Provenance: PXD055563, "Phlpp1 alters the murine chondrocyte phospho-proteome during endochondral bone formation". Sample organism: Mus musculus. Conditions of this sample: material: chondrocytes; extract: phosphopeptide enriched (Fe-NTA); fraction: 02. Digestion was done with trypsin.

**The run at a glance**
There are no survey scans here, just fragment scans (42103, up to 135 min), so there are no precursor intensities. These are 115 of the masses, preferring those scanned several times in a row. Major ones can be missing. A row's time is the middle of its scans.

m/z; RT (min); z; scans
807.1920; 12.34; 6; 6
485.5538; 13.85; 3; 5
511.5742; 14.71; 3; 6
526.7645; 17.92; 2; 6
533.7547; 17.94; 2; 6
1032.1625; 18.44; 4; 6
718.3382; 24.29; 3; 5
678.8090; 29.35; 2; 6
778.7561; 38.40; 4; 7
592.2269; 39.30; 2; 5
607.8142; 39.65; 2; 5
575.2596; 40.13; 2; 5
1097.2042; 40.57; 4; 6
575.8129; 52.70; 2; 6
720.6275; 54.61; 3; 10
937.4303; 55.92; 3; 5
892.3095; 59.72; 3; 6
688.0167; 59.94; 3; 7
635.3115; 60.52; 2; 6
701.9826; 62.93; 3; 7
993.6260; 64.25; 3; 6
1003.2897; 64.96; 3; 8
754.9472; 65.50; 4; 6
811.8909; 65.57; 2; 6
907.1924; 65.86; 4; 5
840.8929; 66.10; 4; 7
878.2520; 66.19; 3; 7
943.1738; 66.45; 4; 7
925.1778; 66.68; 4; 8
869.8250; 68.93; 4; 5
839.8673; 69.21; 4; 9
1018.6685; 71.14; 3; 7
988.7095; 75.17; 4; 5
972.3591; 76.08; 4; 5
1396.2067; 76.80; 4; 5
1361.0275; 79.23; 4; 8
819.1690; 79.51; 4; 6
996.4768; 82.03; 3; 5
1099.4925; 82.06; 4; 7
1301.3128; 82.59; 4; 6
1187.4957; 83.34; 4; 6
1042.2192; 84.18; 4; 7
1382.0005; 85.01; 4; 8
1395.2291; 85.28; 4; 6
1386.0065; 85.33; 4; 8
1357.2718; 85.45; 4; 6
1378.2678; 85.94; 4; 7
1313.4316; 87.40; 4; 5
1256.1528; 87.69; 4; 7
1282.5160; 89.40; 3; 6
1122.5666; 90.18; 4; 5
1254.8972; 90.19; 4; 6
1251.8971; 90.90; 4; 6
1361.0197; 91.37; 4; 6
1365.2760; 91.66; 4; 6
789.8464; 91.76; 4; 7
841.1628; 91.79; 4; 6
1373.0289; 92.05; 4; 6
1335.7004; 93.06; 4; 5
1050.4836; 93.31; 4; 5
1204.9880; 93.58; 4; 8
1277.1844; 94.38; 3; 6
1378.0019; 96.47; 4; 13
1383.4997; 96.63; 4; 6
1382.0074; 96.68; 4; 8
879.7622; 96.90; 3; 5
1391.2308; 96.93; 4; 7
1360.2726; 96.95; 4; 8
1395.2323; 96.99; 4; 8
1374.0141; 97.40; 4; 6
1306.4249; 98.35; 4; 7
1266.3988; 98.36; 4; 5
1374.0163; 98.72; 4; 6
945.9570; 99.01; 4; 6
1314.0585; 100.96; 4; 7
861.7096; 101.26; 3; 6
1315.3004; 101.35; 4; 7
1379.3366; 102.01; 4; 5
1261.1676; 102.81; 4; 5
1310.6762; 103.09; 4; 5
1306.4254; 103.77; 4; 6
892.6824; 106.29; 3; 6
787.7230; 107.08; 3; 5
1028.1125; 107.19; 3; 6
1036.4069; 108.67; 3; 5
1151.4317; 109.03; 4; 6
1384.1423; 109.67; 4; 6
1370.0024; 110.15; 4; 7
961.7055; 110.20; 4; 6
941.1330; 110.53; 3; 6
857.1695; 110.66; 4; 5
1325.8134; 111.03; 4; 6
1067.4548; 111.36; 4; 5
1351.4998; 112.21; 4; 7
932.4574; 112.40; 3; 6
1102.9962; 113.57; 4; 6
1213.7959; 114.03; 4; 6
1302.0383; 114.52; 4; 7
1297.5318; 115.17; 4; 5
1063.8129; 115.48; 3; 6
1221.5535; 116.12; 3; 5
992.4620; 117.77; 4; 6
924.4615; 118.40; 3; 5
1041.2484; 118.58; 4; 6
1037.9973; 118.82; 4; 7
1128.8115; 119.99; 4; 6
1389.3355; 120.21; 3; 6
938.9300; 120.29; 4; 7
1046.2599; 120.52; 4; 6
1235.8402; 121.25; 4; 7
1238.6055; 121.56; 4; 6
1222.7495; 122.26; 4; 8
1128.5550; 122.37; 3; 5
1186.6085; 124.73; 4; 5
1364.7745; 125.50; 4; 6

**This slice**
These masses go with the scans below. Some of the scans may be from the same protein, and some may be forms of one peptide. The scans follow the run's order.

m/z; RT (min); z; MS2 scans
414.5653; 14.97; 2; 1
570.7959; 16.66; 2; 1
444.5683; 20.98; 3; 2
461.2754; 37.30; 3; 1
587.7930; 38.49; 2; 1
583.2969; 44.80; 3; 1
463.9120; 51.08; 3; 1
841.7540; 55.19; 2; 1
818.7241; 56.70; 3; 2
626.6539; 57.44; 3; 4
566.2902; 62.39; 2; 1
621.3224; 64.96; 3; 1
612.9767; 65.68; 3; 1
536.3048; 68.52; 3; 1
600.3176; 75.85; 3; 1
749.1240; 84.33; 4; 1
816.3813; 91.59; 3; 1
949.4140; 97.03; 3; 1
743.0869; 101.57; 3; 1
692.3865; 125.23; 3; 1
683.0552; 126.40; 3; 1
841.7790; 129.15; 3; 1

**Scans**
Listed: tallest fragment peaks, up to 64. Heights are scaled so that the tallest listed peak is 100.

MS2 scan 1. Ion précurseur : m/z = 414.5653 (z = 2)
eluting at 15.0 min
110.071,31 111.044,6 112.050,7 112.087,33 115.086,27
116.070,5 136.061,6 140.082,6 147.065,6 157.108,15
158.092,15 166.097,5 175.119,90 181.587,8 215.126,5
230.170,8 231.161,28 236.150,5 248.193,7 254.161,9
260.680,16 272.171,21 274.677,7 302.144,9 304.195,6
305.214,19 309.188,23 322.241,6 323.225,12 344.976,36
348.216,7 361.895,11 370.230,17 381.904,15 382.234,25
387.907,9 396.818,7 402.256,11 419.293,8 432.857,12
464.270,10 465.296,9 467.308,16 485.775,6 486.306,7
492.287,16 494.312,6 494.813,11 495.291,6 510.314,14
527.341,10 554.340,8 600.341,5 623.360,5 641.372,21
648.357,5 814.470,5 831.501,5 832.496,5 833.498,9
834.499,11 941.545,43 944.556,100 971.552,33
Peak assignments: no ion series assigned
Likeliest peptide: no peptide assigned

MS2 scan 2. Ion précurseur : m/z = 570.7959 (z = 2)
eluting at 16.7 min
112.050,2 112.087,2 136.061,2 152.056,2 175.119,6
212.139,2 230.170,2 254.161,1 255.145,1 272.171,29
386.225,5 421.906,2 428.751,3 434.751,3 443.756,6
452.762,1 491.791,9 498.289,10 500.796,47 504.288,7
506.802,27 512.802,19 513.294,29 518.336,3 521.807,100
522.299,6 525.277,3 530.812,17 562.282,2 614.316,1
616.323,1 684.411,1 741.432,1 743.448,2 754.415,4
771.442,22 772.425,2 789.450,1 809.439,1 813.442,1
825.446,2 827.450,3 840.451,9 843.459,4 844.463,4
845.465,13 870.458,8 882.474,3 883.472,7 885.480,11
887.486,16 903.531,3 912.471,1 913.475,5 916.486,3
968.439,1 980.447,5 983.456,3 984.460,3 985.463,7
Peak assignments: 112.087 = immonium R-NH3, 175.119 = y1, 254.161 = y2-H2O, 255.145 = y2-NH3, 272.171 = y2, 386.225 = b5-H3PO4 2+, 434.751 = b6-H3PO4 2+, 518.336 = b2, 521.807 = precursor-H3PO4 2+, 525.277 = y5-H3PO4, 562.282 = precursor-NH3 2+, 684.411 = b4-H2O, 771.442 = b5-H3PO4
Likeliest peptide: (tmtpro)-GRPSS(ph)PR
ID confidence: 95%
Other possibilities: none found
Source protein: PDZ and LIM domain protein 2 (Pdlim2, Q8R1G6) (or a close relative)

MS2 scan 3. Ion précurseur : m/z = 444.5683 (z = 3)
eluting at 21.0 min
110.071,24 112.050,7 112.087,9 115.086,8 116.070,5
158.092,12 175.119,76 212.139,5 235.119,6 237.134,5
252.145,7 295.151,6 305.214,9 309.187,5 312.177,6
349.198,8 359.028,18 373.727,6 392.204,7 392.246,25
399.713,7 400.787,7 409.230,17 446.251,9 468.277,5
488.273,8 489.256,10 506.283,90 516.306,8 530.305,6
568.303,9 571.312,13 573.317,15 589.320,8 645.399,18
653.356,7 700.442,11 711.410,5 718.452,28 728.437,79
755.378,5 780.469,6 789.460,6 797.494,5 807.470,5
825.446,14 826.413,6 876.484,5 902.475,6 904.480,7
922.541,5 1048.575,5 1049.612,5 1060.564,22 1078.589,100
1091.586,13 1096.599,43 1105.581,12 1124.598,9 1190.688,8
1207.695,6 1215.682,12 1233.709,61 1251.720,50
Peak assignments: 110.071 = immonium H, 112.087 = immonium R-NH3, 158.092 = y1-NH3, 175.119 = y1, 295.151 = y2-NH3, 305.214 = intact tag, 312.177 = y2, 392.204 = y3-NH3, 392.246 = b1, 409.230 = y3, 488.273 = y4-H2O, 489.256 = y4-NH3, 506.283 = y4, 530.305 = b7-H3PO4 2+, 589.320 = y5-H3PO4, 645.399 = b3, 728.437 = b4-H3PO4, 826.413 = b4, 922.541 = b6-H3PO4
Likeliest peptide: (tmtpro)-SPRT(ph)PPHR
ID confidence: 99%
Other possibilities: none found
Source protein: UBX domain-containing protein 2B (Ubxn2b, Q0KL01)

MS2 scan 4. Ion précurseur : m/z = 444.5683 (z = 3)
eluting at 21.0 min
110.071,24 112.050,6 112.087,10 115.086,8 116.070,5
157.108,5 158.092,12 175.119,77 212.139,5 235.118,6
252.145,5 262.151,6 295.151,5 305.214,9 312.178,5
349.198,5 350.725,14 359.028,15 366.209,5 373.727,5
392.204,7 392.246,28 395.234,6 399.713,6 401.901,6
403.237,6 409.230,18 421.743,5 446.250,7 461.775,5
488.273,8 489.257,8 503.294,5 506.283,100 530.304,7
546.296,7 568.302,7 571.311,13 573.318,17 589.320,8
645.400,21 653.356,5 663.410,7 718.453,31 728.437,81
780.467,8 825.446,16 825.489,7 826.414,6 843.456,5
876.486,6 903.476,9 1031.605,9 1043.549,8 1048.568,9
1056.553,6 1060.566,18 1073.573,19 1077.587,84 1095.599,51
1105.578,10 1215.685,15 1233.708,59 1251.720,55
The same precursor as scan 3 and at about the same time. Shared peaks include scan 3's b1, b3, b4, y1, y2, y3 and y4.
Peak assignments: 110.071 = immonium H, 112.087 = immonium R-NH3, 157.108 = y1-H2O, 158.092 = y1-NH3, 175.119 = y1, 235.118 = internal PH, 295.151 = y2-NH3, 305.214 = intact tag, 312.178 = y2, 392.204 = y3-NH3, 392.246 = b1, 409.230 = y3, 421.743 = y7-H3PO4 2+, 461.775 = b6-H3PO4 2+, 488.273 = y4-H2O, 489.257 = y4-NH3, 506.283 = y4, 530.304 = b7-H3PO4 2+, 589.320 = y5-H3PO4, 645.400 = b3, 728.437 = b4-H3PO4, 825.489 = b5-H3PO4, 826.414 = b4
Likeliest peptide: (tmtpro)-SPRT(ph)PPHR
ID confidence: 99%
Other possibilities: none found
Source protein: UBX domain-containing protein 2B (Ubxn2b, Q0KL01)

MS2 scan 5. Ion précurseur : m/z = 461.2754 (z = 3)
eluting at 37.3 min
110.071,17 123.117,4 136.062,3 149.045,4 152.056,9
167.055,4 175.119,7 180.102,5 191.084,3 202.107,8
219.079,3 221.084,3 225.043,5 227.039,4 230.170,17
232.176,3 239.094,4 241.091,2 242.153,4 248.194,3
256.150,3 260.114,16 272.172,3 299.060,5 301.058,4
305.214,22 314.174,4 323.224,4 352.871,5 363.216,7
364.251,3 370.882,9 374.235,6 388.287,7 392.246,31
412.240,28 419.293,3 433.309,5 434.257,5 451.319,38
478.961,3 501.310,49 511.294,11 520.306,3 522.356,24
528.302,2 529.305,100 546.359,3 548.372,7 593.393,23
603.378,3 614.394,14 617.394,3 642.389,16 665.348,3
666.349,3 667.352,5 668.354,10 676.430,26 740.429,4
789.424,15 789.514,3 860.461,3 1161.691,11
Peak assignments: 110.071 = immonium H, 191.084 = internal M(ox)A-CO, 219.079 = internal M(ox)A, 256.150 = b2-H2O 2+, 305.214 = intact tag, 364.251 = a1, 392.246 = b1, 433.309 = y1-H2O, 451.319 = y1, 501.310 = a2, 511.294 = b2-H2O, 522.356 = y2, 529.305 = b2, 593.393 = y3, 614.394 = a3, 642.389 = b3, 676.430 = y4-CH4SO, 740.429 = y4, 789.424 = b4, 789.514 = y5-CH4SO, 860.461 = b5
Likeliest peptide: (tmtpro)-SHIM(ox)AAK(tmtpro)
ID confidence: 99%
Other possibilities: none found
Source protein: T-complex protein 1 subunit epsilon (Cct5, P80316)

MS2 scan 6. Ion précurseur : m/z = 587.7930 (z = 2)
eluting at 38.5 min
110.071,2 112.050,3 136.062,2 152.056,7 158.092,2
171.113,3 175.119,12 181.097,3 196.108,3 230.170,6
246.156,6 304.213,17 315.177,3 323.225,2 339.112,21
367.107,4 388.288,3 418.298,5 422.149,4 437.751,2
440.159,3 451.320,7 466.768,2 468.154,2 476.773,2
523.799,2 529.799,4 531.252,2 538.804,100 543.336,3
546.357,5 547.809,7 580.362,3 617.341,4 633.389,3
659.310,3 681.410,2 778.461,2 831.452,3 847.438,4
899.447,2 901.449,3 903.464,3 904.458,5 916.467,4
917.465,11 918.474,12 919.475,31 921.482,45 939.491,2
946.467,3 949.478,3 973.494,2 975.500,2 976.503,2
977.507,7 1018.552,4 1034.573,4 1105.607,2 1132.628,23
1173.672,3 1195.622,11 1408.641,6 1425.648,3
Peak assignments: 158.092 = y1-NH3, 175.119 = y1, 246.156 = y2, 315.177 = y3-H3PO4, 418.298 = b1, 531.252 = y5-H3PO4, 538.804 = precursor-H3PO4 2+, 546.357 = b2, 633.389 = b3, 659.310 = y6-H3PO4, 831.452 = b5-H3PO4
Likeliest peptide: (tmtpro)-LQSES(ph)AR
ID confidence: 90%
Other possibilities: (tmtpro)-LQS(ph)ESAR (prob. 5%)
Source protein: Pleckstrin homology-like domain family B member 1 (Phldb1, Q6PDH0)

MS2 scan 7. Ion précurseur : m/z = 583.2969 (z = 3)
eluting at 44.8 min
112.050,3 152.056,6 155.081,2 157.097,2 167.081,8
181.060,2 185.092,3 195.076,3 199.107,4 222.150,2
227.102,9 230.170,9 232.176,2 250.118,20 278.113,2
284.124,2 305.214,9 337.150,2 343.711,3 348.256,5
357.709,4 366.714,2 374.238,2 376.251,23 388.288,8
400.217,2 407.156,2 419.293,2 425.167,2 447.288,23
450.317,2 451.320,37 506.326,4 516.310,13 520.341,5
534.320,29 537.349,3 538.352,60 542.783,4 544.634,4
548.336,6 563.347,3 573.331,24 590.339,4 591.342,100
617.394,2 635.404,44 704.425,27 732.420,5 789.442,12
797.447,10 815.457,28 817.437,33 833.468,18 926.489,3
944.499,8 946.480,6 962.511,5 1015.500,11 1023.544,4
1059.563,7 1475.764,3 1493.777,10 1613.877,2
Peak assignments: 155.081 = internal GP, 157.097 = internal PS-CO, 167.081 = internal PS-H2O, 185.092 = internal PS, 199.107 = internal PE-CO, 227.102 = internal PE, 284.124 = internal GPE, 305.214 = intact tag, 348.256 = a1, 376.251 = b1, 419.293 = a2, 447.288 = b2, 451.320 = y1, 506.326 = a3, 516.310 = b3-H2O, 520.341 = y2-H2O, 534.320 = b3, 538.352 = y2, 563.347 = a4, 573.331 = b4-H2O, 591.342 = b4, 617.394 = y3-H2O, 635.404 = y3, 704.425 = y4-H3PO4, 789.442 = a6, 817.437 = b6, 833.468 = y5-H3PO4, 946.480 = b7, 962.511 = y6-H3PO4, 1015.500 = b8-H3PO4, 1059.563 = y7-H3PO4
Likeliest peptide: (tmtpro)-AASGPEES(ph)PSK(tmtpro)
ID confidence: 99%
Other possibilities: none found
Source protein: Proline-rich protein 14 (Prr14, Q7TPN9)

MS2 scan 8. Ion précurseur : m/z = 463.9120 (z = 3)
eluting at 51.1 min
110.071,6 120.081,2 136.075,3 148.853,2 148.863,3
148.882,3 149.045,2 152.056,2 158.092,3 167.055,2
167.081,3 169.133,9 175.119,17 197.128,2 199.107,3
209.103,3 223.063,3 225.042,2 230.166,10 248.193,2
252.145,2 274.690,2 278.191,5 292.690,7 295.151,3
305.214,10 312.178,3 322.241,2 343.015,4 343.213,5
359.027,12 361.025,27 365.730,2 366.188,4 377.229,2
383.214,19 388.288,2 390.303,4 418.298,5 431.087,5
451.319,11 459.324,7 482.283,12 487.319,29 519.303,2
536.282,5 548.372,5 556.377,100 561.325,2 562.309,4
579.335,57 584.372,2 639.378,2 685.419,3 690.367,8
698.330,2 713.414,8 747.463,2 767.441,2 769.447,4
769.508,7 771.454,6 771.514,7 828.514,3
Peak assignments: 110.071 = immonium H, 158.092 = y1-NH3, 175.119 = y1, 295.151 = y2-NH3, 305.214 = intact tag, 312.178 = y2, 366.188 = y3-NH3, 383.214 = y3, 390.303 = a1, 418.298 = b1, 482.283 = y4, 487.319 = b2-H3PO4, 562.309 = y5-NH3, 579.335 = y5, 584.372 = b3-H3PO4, 690.367 = y6-H2O, 713.414 = b4-H3PO4
Likeliest peptide: (tmtpro)-LS(ph)PEPVAHR
ID confidence: 99%
Other possibilities: none found
Source protein: Smad nuclear-interacting protein 1 (Snip1, Q8BIZ6)

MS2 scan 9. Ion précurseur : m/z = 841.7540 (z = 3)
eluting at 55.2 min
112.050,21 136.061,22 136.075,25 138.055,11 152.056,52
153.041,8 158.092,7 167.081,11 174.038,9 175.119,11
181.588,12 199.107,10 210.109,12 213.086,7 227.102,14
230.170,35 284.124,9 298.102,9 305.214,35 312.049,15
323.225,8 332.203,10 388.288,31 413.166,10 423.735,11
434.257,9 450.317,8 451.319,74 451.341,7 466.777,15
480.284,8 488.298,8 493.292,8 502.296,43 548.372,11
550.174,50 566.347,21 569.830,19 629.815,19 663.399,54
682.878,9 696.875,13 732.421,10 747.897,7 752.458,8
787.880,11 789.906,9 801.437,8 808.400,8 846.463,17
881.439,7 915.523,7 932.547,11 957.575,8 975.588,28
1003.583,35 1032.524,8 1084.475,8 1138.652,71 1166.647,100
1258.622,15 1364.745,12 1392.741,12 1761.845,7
Peak assignments: 136.075 = immonium Y, 199.107 = internal PE-CO, 213.086 = internal PD, 227.102 = internal PE, 284.124 = internal PEG, 305.214 = intact tag, 332.203 = y3 2+, 413.166 = internal PEGE, 423.735 = y5-H3PO4 2+, 451.319 = y1, 466.777 = b6 2+, 493.292 = b7-H2O 2+, 502.296 = b7 2+, 566.347 = y2, 629.815 = y9-H3PO4 2+, 663.399 = y3, 696.875 = b10 2+, 732.421 = y4-H3PO4, 789.906 = b12 2+, 846.463 = y5-H3PO4, 881.439 = b14-H3PO4 2+, 915.523 = b6-NH3, 932.547 = b6, 975.588 = a7, 1003.583 = b7, 1032.524 = y7-H3PO4, 1138.652 = a8, 1166.647 = b8, 1258.622 = y9-H3PO4, 1364.745 = a10, 1392.741 = b10
Likeliest peptide: (tmtpro)-RVEAATAYPEGENS(ph)PDK(tmtpro) at M+1
ID confidence: 99%
Other possibilities: none found
Source protein: MORC family CW-type zinc finger protein 4 (Morc4, Q8BMD7)

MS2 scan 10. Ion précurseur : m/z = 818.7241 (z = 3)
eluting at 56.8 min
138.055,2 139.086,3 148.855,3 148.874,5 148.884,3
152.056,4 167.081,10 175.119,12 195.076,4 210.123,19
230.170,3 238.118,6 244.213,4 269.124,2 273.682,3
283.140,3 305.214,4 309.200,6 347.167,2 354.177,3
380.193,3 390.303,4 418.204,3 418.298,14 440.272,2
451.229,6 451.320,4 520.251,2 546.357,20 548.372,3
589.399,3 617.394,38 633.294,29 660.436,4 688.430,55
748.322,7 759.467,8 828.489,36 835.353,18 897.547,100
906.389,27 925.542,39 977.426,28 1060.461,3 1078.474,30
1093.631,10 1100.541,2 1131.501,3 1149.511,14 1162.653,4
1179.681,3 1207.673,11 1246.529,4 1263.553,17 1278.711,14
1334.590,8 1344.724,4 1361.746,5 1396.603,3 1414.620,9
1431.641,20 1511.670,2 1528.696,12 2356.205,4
Peak assignments: 175.119 = y1, 283.140 = internal PAN, 305.214 = intact tag, 347.167 = y3, 354.177 = internal PANA, 380.193 = internal PPAN, 390.303 = a1, 418.204 = y4, 418.298 = b1, 451.229 = internal PPANA, 546.357 = b2, 589.399 = a3, 617.394 = b3, 633.294 = y6, 660.436 = a4, 688.430 = b4, 748.322 = y7, 759.467 = b5, 828.489 = b6-H3PO4, 835.353 = y8, 906.389 = y9, 925.542 = b7-H3PO4, 977.426 = y10, 1060.461 = y11-H2O, 1078.474 = y11, 1093.631 = b9-H3PO4, 1131.501 = y12-H2O, 1149.511 = y12, 1207.673 = b10-H3PO4, 1246.529 = y13-NH3, 1263.553 = y13, 1278.711 = b11-H3PO4, 1334.590 = y14, 1414.620 = y15-NH3, 1431.641 = y15, 1511.670 = y16-NH3, 1528.696 = y16
Likeliest peptide: (tmtpro)-IQAAAS(ph)PPANATAASDTNAGDR
ID confidence: 99%
Other possibilities: none found
Source protein: Glycogen synthase kinase-3 beta (Gsk3b, Q9WV60)

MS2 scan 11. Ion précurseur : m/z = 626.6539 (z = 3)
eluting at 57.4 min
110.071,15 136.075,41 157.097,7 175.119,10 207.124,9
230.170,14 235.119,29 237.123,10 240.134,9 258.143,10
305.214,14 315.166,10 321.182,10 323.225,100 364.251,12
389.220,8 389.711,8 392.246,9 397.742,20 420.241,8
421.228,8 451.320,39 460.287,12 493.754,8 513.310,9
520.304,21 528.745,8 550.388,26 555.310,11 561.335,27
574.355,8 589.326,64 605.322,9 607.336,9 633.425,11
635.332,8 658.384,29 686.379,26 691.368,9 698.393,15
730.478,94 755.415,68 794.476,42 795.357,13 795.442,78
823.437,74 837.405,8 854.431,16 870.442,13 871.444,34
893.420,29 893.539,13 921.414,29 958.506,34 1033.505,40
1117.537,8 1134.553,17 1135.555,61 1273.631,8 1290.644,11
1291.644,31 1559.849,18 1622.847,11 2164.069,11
Peak assignments: 110.071 = immonium H, 136.075 = immonium Y, 305.214 = intact tag, 364.251 = a1, 392.246 = b1, 397.742 = y4 2+, 451.320 = y1, 493.754 = b6-H3PO4 2+, 520.304 = b2, 550.388 = y2, 589.326 = b3-H3PO4, 605.322 = precursor-CH4SO 3+, 633.425 = y3-CH4SO, 686.379 = b4-H3PO4, 730.478 = y4-CH4SO, 794.476 = y4, 823.437 = b5-H3PO4, 893.420 = a5, 893.539 = y5-CH4SO, 921.414 = b5
Likeliest peptide: (tmtpro)-SQS(ph)PHYPM(ox)VK(tmtpro)
ID confidence: 99%
Other possibilities: none found
Source protein: Smad nuclear-interacting protein 1 (Snip1, Q8BIZ6)

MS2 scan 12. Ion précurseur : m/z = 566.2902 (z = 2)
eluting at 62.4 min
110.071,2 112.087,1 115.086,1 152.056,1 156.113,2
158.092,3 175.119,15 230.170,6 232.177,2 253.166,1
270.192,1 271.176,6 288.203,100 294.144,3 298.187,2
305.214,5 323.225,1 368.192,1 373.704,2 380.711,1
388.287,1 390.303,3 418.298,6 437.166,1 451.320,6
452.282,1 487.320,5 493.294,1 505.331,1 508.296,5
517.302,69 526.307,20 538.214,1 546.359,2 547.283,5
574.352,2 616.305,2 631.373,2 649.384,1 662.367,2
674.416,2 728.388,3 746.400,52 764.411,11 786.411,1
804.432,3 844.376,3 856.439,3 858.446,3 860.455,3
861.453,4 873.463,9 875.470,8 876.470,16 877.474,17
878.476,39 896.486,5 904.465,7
Peak assignments: 112.087 = immonium R-NH3, 158.092 = y1-NH3, 175.119 = y1, 270.192 = y2-H2O, 271.176 = y2-NH3, 288.203 = y2, 305.214 = intact tag, 390.303 = a1, 418.298 = b1, 487.320 = b2-H3PO4, 517.302 = precursor-H3PO4 2+, 547.283 = y5, 574.352 = b3-H3PO4, 616.305 = y6-H3PO4, 631.373 = b4-H3PO4, 746.400 = b5-H3PO4, 844.376 = b5
Likeliest peptide: (tmtpro)-LS(ph)SGDLR
ID confidence: 80%
Other possibilities: (tmtpro)-LSS(ph)GDLR (prob. 20%)
Source protein: Pleckstrin homology-like domain family B member 1 (Phldb1, Q6PDH0)

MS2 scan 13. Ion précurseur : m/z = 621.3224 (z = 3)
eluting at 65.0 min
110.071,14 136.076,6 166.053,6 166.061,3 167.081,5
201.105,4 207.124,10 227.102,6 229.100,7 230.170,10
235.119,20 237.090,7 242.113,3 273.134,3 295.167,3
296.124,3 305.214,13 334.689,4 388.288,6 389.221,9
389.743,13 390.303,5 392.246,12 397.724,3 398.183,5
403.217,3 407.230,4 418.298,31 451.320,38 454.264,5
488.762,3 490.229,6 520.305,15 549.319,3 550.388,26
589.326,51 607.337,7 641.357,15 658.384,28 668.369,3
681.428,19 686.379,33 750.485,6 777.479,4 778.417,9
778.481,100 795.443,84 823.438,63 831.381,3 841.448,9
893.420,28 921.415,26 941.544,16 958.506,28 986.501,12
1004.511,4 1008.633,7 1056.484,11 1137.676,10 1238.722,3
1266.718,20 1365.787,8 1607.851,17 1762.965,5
Against scan 11, the neutral mass is about 15.99 Da lighter. Recurring here: that scan's b1, b2, b5, y1 and y2. Shifted by that mass, divided by the ion's charge: scan 11's y4 to 778.481, y4 2+ to 389.743.
Peak assignments: 110.071 = immonium H, 136.076 = immonium Y, 201.105 = internal PM-CO, 207.124 = internal PH-CO, 229.100 = internal PM, 235.119 = internal PH, 305.214 = intact tag, 389.743 = y4 2+, 392.246 = b1, 398.183 = internal PHY, 451.320 = y1, 520.305 = b2, 550.388 = y2, 589.326 = b3-H3PO4, 681.428 = y3, 686.379 = b4-H3PO4, 778.481 = y4, 823.438 = b5-H3PO4, 893.420 = a5, 921.415 = b5, 941.544 = y5, 986.501 = b6-H3PO4
Likeliest peptide: (tmtpro)-SQS(ph)PHYPMVK(tmtpro)
ID confidence: 99%
Other possibilities: none found
Source protein: Smad nuclear-interacting protein 1 (Snip1, Q8BIZ6)

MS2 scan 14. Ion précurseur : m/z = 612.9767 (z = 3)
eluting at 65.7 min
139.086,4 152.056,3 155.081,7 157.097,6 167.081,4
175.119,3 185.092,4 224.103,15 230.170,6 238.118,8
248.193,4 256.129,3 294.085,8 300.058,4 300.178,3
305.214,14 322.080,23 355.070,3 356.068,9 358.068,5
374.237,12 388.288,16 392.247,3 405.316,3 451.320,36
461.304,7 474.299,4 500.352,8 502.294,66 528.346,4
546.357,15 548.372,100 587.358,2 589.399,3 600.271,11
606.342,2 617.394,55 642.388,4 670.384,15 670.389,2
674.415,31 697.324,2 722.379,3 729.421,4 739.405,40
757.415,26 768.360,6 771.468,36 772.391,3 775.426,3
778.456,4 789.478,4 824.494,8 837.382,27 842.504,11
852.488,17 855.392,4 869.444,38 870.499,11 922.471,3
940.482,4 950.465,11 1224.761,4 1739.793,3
Peak assignments: 155.081 = internal PG, 238.118 = internal PAS-H2O, 256.129 = internal PAS, 305.214 = intact tag, 322.080 = internal PGS(ph), 451.320 = y1, 502.294 = b2-H3PO4, 548.372 = y2, 600.271 = b2, 617.394 = y3-H3PO4, 670.384 = b4-H3PO4, 674.415 = y4-H3PO4, 697.324 = b3, 757.415 = b5-H3PO4, 768.360 = b4, 771.468 = y5-H3PO4, 772.391 = y4, 837.382 = b5-H2O, 855.392 = b5, 869.444 = y5, 870.499 = b6-H3PO4, 950.465 = b6-H2O
Likeliest peptide: (tmtpro)-S(ph)QPASIPGS(ph)PK(tmtpro)
ID confidence: 99%
Other possibilities: none found
Source protein: Pleckstrin homology-like domain family B member 1 (Phldb1, Q6PDH0)

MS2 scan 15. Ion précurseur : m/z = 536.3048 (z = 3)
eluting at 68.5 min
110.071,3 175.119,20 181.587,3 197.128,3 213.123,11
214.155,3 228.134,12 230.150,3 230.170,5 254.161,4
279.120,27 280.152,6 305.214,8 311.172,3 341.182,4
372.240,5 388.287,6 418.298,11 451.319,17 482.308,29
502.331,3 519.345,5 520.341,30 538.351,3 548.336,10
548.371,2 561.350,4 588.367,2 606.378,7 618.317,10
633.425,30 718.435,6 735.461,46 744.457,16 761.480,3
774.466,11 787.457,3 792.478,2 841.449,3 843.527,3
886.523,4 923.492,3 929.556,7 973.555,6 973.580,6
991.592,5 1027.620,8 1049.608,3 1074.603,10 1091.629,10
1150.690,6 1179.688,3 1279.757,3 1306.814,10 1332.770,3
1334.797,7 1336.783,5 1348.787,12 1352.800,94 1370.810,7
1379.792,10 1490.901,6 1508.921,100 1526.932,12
Peak assignments: 175.119 = y1, 305.214 = intact tag, 418.298 = b1, 482.308 = y4, 519.345 = b2, 561.350 = internal PRPPI, 588.367 = b3-H2O, 606.378 = b3, 718.435 = y6-NH3, 735.461 = y6, 774.466 = b5-H3PO4, 1027.620 = b7-H3PO4, 1091.629 = y10-H3PO4
Likeliest peptide: (tmtpro)-ITSVS(ph)PRPPIR
ID confidence: 99%
Other possibilities: none found
Source protein: Proline-rich protein 14 (Prr14, Q7TPN9)

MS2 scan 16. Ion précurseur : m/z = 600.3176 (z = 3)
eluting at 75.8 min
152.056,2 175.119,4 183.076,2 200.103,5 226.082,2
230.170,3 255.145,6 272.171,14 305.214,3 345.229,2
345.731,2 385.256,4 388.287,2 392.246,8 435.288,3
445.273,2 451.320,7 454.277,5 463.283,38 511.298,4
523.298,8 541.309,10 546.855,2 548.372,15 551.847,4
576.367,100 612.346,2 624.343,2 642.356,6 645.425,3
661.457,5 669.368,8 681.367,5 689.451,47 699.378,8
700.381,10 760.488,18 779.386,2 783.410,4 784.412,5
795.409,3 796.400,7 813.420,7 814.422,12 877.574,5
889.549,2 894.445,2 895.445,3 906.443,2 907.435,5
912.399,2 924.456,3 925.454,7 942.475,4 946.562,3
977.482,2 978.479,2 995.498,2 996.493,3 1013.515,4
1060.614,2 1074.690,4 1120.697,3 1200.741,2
Peak assignments: 175.119 = y1, 200.103 = internal AQ, 255.145 = y2-NH3, 272.171 = y2, 305.214 = intact tag, 385.256 = y3, 392.246 = b1, 435.288 = a2, 445.273 = b2-H2O, 454.277 = y4-H3PO4, 463.283 = b2, 541.309 = y5-H3PO4, 548.372 = a3, 576.367 = b3, 642.356 = y6-H3PO4, 661.457 = a4, 689.451 = b4, 699.378 = y7-H3PO4, 760.488 = b5, 813.420 = y8-H3PO4
Likeliest peptide: (tmtpro)-SALLAQNGTSS(ph)LPR
ID confidence: 90%
Other possibilities: (tmtpro)-SALLAQNGTS(ph)SLPR (prob. 10%)
Source protein: Pleckstrin homology-like domain family B member 1 (Phldb1, Q6PDH0)

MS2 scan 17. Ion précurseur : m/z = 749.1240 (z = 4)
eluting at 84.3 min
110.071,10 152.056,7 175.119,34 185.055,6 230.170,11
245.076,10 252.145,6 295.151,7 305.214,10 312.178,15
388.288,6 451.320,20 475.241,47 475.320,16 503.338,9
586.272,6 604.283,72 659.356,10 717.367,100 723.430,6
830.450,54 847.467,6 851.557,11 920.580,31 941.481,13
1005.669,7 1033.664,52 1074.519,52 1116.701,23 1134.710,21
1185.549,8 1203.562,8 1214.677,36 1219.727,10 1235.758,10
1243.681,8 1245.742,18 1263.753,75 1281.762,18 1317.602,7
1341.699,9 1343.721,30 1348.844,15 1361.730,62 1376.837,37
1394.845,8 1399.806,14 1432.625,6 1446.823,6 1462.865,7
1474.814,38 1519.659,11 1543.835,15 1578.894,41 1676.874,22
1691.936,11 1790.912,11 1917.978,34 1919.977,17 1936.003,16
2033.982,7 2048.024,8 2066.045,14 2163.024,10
Peak assignments: 110.071 = immonium H, 175.119 = y1, 245.076 = internal ED, 295.151 = y2-NH3, 305.214 = intact tag, 312.178 = y2, 475.241 = y3, 586.272 = y4-H2O, 604.283 = y4, 717.367 = y5, 830.450 = y6, 851.557 = b2, 920.580 = b3-H3PO4, 941.481 = y7-H2O, 1033.664 = b4-H3PO4, 1074.519 = y8, 1134.710 = b5-H3PO4, 1185.549 = y9-H2O, 1203.562 = y9, 1214.677 = b5-H2O, 1263.753 = b6-H3PO4, 1317.602 = y10, 1343.721 = b6-H2O, 1361.730 = b6, 1376.837 = b7-H3PO4, 1432.625 = y11, 1446.823 = a7, 1474.814 = b7, 1519.659 = y12, 1543.835 = b8-H2O, 1578.894 = b9-H3PO4, 1676.874 = b9, 1790.912 = b10, 2066.045 = b13-H3PO4
Likeliest peptide: (tmtpro)-K(tmtpro)NS(ph)ITEISDNEDELLEYHR
ID confidence: 98%
Other possibilities: none found
Source protein: Pleckstrin homology-like domain family B member 1 (Phldb1, Q6PDH0)

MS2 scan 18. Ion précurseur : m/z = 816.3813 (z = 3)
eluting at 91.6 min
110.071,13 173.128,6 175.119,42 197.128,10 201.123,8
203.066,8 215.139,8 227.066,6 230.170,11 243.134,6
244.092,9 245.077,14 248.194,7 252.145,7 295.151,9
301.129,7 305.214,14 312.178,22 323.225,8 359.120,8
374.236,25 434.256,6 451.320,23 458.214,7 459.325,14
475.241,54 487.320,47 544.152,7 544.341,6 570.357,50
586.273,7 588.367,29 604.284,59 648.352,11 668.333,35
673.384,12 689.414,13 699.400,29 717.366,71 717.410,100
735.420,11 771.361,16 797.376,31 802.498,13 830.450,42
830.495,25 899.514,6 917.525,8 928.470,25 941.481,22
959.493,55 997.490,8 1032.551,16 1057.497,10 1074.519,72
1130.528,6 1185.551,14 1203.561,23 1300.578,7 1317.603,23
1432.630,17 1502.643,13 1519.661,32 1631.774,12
Against scan 17, the neutral mass is about 546.34 Da lighter. The peaks in common include that scan's y4, y5, y6, y8, y9, y10, y11 and y12. Moved by the same mass: scan 17's b7 to 928.470 (b5 here), b9 to 1130.528 (b7 here).
Peak assignments: 110.071 = immonium H, 173.128 = internal IS-CO, 175.119 = y1, 197.128 = internal IT-H2O, 201.123 = internal IS, 203.066 = internal SD, 215.139 = internal IT, 227.066 = internal ED-H2O, 243.134 = internal EI, 244.092 = internal NE, 245.077 = internal ED, 295.151 = y2-NH3, 301.129 = internal YH, 305.214 = intact tag, 312.178 = y2, 359.120 = internal DNE, 458.214 = y3-NH3, 475.241 = y3, 487.320 = b2-H3PO4, 586.273 = y4-H2O, 588.367 = b3-H3PO4, 604.284 = y4, 668.333 = b3-H2O, 717.366 = y5, 717.410 = b4-H3PO4, 797.376 = b4-H2O, 830.450 = y6, 830.495 = b5-H3PO4, 917.525 = b6-H3PO4, 928.470 = b5, 941.481 = y7-H2O, 959.493 = y7, 997.490 = b6-H2O, 1032.551 = b7-H3PO4, 1057.497 = y8-NH3, 1074.519 = y8, 1130.528 = b7, 1185.551 = y9-H2O, 1203.561 = y9, 1300.578 = y10-NH3, 1317.603 = y10, 1432.630 = y11, 1502.643 = y12-NH3, 1519.661 = y12
Likeliest peptide: (tmtpro)-S(ph)ITEISDNEDELLEYHR
ID confidence: 99%
Other possibilities: none found
Source protein: Pleckstrin homology-like domain family B member 1 (Phldb1, Q6PDH0)

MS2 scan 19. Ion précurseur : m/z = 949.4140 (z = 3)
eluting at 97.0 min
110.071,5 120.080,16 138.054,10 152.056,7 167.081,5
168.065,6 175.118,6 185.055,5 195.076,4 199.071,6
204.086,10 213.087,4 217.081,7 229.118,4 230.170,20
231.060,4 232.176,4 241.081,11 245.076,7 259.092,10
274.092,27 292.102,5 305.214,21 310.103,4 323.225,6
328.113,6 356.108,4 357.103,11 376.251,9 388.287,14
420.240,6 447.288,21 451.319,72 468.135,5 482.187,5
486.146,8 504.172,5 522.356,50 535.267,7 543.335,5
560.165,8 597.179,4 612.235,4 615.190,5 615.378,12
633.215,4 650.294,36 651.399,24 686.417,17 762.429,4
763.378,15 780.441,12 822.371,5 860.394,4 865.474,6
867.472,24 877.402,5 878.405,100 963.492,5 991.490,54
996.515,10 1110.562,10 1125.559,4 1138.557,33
Peak assignments: 120.080 = immonium F, 199.071 = internal ES-H2O, 217.081 = internal ES, 229.118 = internal DI, 231.060 = internal DD, 241.081 = internal EE-H2O, 245.076 = internal DE, 259.092 = internal EE, 305.214 = intact tag, 420.240 = b1, 451.319 = y1, 522.356 = y2, 535.267 = b2, 650.294 = b3, 651.399 = y3, 762.429 = y4-H2O, 763.378 = b4, 780.441 = y4, 860.394 = b5-H2O, 867.472 = y5, 878.405 = b5, 963.492 = a6, 991.490 = b6, 996.515 = y6, 1110.562 = a7, 1125.559 = y7, 1138.557 = b7
Likeliest peptide: (tmtpro)-DDDIDLFGS(ph)DDEEESEEAK(tmtpro)
ID confidence: 99%
Other possibilities: none found
Source protein: Elongation factor 1-beta (Eef1b, O70251)

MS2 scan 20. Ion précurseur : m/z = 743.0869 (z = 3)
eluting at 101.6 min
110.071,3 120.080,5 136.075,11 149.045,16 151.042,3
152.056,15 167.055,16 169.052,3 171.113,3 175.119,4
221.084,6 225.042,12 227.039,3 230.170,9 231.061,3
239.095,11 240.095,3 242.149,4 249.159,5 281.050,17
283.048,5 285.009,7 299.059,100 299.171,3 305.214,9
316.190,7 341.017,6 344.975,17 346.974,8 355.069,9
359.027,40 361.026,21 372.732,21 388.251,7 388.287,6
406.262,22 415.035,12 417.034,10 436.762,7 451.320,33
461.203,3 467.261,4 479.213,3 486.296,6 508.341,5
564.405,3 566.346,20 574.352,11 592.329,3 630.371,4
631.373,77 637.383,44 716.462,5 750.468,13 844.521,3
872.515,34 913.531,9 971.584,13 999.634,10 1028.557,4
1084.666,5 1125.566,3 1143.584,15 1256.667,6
Peak assignments: 136.075 = immonium Y, 242.149 = internal AGL, 299.171 = internal GLQ, 305.214 = intact tag, 406.262 = b1, 451.320 = y1, 467.261 = internal PAGLQ, 566.346 = y2, 574.352 = b3, 631.373 = b4, 637.383 = y3, 750.468 = y4, 844.521 = a6, 872.515 = b6, 913.531 = y5, 971.584 = b7, 1028.557 = y6, 1084.666 = b8, 1125.566 = y7-H2O, 1143.584 = y7, 1256.667 = y8
Likeliest peptide: (tmtpro)-TPAGLQVLN(deam)DYLADK(tmtpro)
ID confidence: 99%
Other possibilities: none found
Source protein: Elongation factor 1-beta (Eef1b, O70251)

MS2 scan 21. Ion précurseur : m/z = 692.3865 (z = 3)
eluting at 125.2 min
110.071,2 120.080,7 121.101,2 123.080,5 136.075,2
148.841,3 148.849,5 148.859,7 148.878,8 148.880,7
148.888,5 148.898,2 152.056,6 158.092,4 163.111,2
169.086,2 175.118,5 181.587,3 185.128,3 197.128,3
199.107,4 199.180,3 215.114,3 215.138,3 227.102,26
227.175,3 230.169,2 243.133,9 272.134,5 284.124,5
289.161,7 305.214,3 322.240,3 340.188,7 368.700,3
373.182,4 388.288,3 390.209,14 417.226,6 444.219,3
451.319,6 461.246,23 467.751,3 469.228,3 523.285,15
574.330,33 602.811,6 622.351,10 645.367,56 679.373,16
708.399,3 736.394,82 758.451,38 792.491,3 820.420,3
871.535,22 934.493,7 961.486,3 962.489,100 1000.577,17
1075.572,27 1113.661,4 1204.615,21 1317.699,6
Peak assignments: 158.092 = y1-NH3, 175.118 = y1, 185.128 = internal IA, 199.107 = internal PE-CO, 199.180 = internal LI-CO, 215.114 = y2-NH3, 215.138 = internal EI-CO, 227.102 = internal PE, 227.175 = internal LI, 243.133 = internal EI, 272.134 = y3-NH3, 284.124 = internal GPE, 289.161 = y3, 305.214 = intact tag, 340.188 = internal PEI, 373.182 = y4-NH3, 390.209 = y4, 444.219 = y5-NH3, 461.246 = y5, 469.228 = internal PEIE, 523.285 = b1, 574.330 = y6, 622.351 = b2, 645.367 = y7, 679.373 = b3, 708.399 = a4, 736.394 = b4, 758.451 = y8, 871.535 = y9, 934.493 = a6, 962.489 = b6, 1000.577 = y10, 1075.572 = b7, 1113.661 = y11, 1204.615 = b8, 1317.699 = b9
Likeliest peptide: (tmtpro)-W(diox)VGGPEIELIAIATGGR
ID confidence: 90%
Other possibilities: none found
Source protein: T-complex protein 1 subunit epsilon (Cct5, P80316)

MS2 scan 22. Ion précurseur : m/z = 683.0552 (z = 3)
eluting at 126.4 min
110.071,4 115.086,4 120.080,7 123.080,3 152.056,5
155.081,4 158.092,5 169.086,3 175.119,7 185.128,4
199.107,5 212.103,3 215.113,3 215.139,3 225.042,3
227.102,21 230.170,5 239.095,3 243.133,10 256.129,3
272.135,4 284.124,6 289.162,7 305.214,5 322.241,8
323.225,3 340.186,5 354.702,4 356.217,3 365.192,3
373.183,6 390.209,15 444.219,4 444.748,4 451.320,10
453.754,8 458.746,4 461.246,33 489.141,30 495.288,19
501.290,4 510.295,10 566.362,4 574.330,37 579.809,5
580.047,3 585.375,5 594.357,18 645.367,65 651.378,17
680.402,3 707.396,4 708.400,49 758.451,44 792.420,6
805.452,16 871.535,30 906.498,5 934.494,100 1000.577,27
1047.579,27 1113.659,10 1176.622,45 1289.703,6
Compared with scan 21, this peptide measures about 27.99 Da lighter. Recurring here: that scan's y4, y5, y6, y7, y8, y9, y10 and y11. Moved by the same mass: scan 21's b1 to 495.288, b2 to 594.357, b3 to 651.378, b4 to 708.400, b6 to 934.494.
Peak assignments: 155.081 = internal GP, 158.092 = y1-NH3, 175.119 = y1, 185.128 = internal IA, 199.107 = internal PE-CO, 212.103 = internal GGP, 215.113 = y2-NH3, 215.139 = internal EI-CO, 227.102 = internal PE, 243.133 = internal EI, 272.135 = y3-NH3, 284.124 = internal GPE, 289.162 = y3, 305.214 = intact tag, 340.186 = internal PEI, 356.217 = internal IEL, 373.183 = y4-NH3, 390.209 = y4, 444.219 = y5-NH3, 461.246 = y5, 495.288 = b1, 566.362 = a2, 574.330 = y6, 594.357 = b2, 645.367 = y7, 651.378 = b3, 680.402 = a4, 708.400 = b4, 758.451 = y8, 805.452 = b5, 871.535 = y9, 906.498 = a6, 934.494 = b6, 1000.577 = y10, 1047.579 = b7, 1113.659 = y11, 1176.622 = b8, 1289.703 = b9
Likeliest peptide: (tmtpro)-W(kyn)VGGPEIELIAIATGGR
ID confidence: 90%
Other possibilities: none found
Source protein: T-complex protein 1 subunit epsilon (Cct5, P80316)

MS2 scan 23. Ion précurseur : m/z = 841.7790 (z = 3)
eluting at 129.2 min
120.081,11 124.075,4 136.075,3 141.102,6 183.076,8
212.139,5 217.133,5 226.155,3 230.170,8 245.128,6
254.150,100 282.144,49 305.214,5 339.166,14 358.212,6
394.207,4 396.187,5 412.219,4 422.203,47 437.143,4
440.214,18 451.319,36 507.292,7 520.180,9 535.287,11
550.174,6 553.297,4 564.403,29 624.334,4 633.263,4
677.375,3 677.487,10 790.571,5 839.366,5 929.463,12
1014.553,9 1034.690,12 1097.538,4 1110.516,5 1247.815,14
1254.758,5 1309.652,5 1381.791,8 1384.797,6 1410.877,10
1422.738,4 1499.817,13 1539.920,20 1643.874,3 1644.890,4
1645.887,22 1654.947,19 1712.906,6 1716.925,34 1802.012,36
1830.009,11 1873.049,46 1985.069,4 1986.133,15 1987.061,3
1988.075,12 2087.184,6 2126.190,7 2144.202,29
Peak assignments: 120.081 = immonium F, 136.075 = immonium Y, 183.076 = b2-H3PO4, 217.133 = internal PF-CO, 245.128 = internal PF, 282.144 = b3-H3PO4, 305.214 = intact tag, 339.166 = b4-H3PO4, 358.212 = internal PFL, 437.143 = b4, 440.214 = b5-H3PO4, 451.319 = y1, 520.180 = b5-H2O, 553.297 = b6-H3PO4, 564.403 = y2, 624.334 = b7-H3PO4, 633.263 = b6-H2O, 677.487 = y3, 790.571 = y4, 1034.690 = y6, 1247.815 = y8, 1410.877 = y9, 1539.920 = y10, 1654.947 = y11, 1802.012 = y12, 1873.049 = y13, 1986.133 = y14, 2087.184 = y15, 2126.190 = y16-H2O, 2144.202 = y16
Likeliest peptide: (ac)-AS(ph)VGTLAFDEYGRPFLIIK(tmtpro)
ID confidence: 99%
Other possibilities: none found
Source protein: T-complex protein 1 subunit epsilon (Cct5, P80316)

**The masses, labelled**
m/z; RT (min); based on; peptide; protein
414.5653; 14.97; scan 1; no label; -
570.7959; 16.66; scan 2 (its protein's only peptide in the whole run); (tmtpro)-GRPSS(ph)PR; Pdlim2 (or a close relative) (rests on one peptide)
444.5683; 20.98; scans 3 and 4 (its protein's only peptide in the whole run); (tmtpro)-SPRT(ph)PPHR; Ubxn2b (rests on one peptide)
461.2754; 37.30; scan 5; (tmtpro)-SHIM(ox)AAK(tmtpro); Cct5
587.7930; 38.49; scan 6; (tmtpro)-LQSES(ph)AR (site uncertain); Phldb1
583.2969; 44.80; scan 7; (tmtpro)-AASGPEES(ph)PSK(tmtpro); Prr14
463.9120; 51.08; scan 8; (tmtpro)-LS(ph)PEPVAHR; Snip1
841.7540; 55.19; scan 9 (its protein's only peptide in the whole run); (tmtpro)-RVEAATAYPEGENS(ph)PDK(tmtpro) at M+1; Morc4 (rests on one peptide)
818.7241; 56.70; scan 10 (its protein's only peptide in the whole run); (tmtpro)-IQAAAS(ph)PPANATAASDTNAGDR; Gsk3b (rests on one peptide)
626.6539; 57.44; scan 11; (tmtpro)-SQS(ph)PHYPM(ox)VK(tmtpro); Snip1
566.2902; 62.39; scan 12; (tmtpro)-LS(ph)SGDLR (site uncertain); Phldb1
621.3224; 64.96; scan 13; (tmtpro)-SQS(ph)PHYPMVK(tmtpro); Snip1
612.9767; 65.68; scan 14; (tmtpro)-S(ph)QPASIPGS(ph)PK(tmtpro); Phldb1
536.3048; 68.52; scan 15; (tmtpro)-ITSVS(ph)PRPPIR; Prr14
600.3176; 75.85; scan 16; (tmtpro)-SALLAQNGTSS(ph)LPR (site uncertain); Phldb1
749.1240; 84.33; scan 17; (tmtpro)-K(tmtpro)NS(ph)ITEISDNEDELLEYHR; Phldb1
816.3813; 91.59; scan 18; (tmtpro)-S(ph)ITEISDNEDELLEYHR; Phldb1
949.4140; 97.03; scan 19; (tmtpro)-DDDIDLFGS(ph)DDEEESEEAK(tmtpro); Eef1b
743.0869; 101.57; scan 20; (tmtpro)-TPAGLQVLN(deam)DYLADK(tmtpro); Eef1b
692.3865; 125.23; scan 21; (tmtpro)-W(diox)VGGPEIELIAIATGGR; Cct5
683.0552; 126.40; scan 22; (tmtpro)-W(kyn)VGGPEIELIAIATGGR; Cct5
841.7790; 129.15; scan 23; (ac)-AS(ph)VGTLAFDEYGRPFLIIK(tmtpro); Cct5

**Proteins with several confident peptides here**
- Scans 5, 21, 22 and 23: 3 peptides of T-complex protein 1 subunit epsilon (Cct5, P80316). These scans cover residues 2-20, 36-42 and 324-340 of its 541 residues.
- Scans 6, 12, 14, 16, 17 and 18: 6 peptides of Pleckstrin homology-like domain family B member 1 (Phldb1, Q6PDH0). These scans cover residues 374-384, 564-570, 578-596, 1012-1025 and 1199-1205 of its 1371 residues.
- Scans 7 and 15: 2 peptides of Proline-rich protein 14 (Prr14, Q7TPN9). These scans cover residues 133-143 and 330-340 of its 612 residues.
- Scans 8, 11 and 13: 2 peptides of Smad nuclear-interacting protein 1 (Snip1, Q8BIZ6). These scans cover residues 32-40 and 89-98 of its 383 residues.
- Scans 19 and 20: 2 peptides of Elongation factor 1-beta (Eef1b, O70251). These scans cover residues 8-22 and 98-116 of its 225 residues.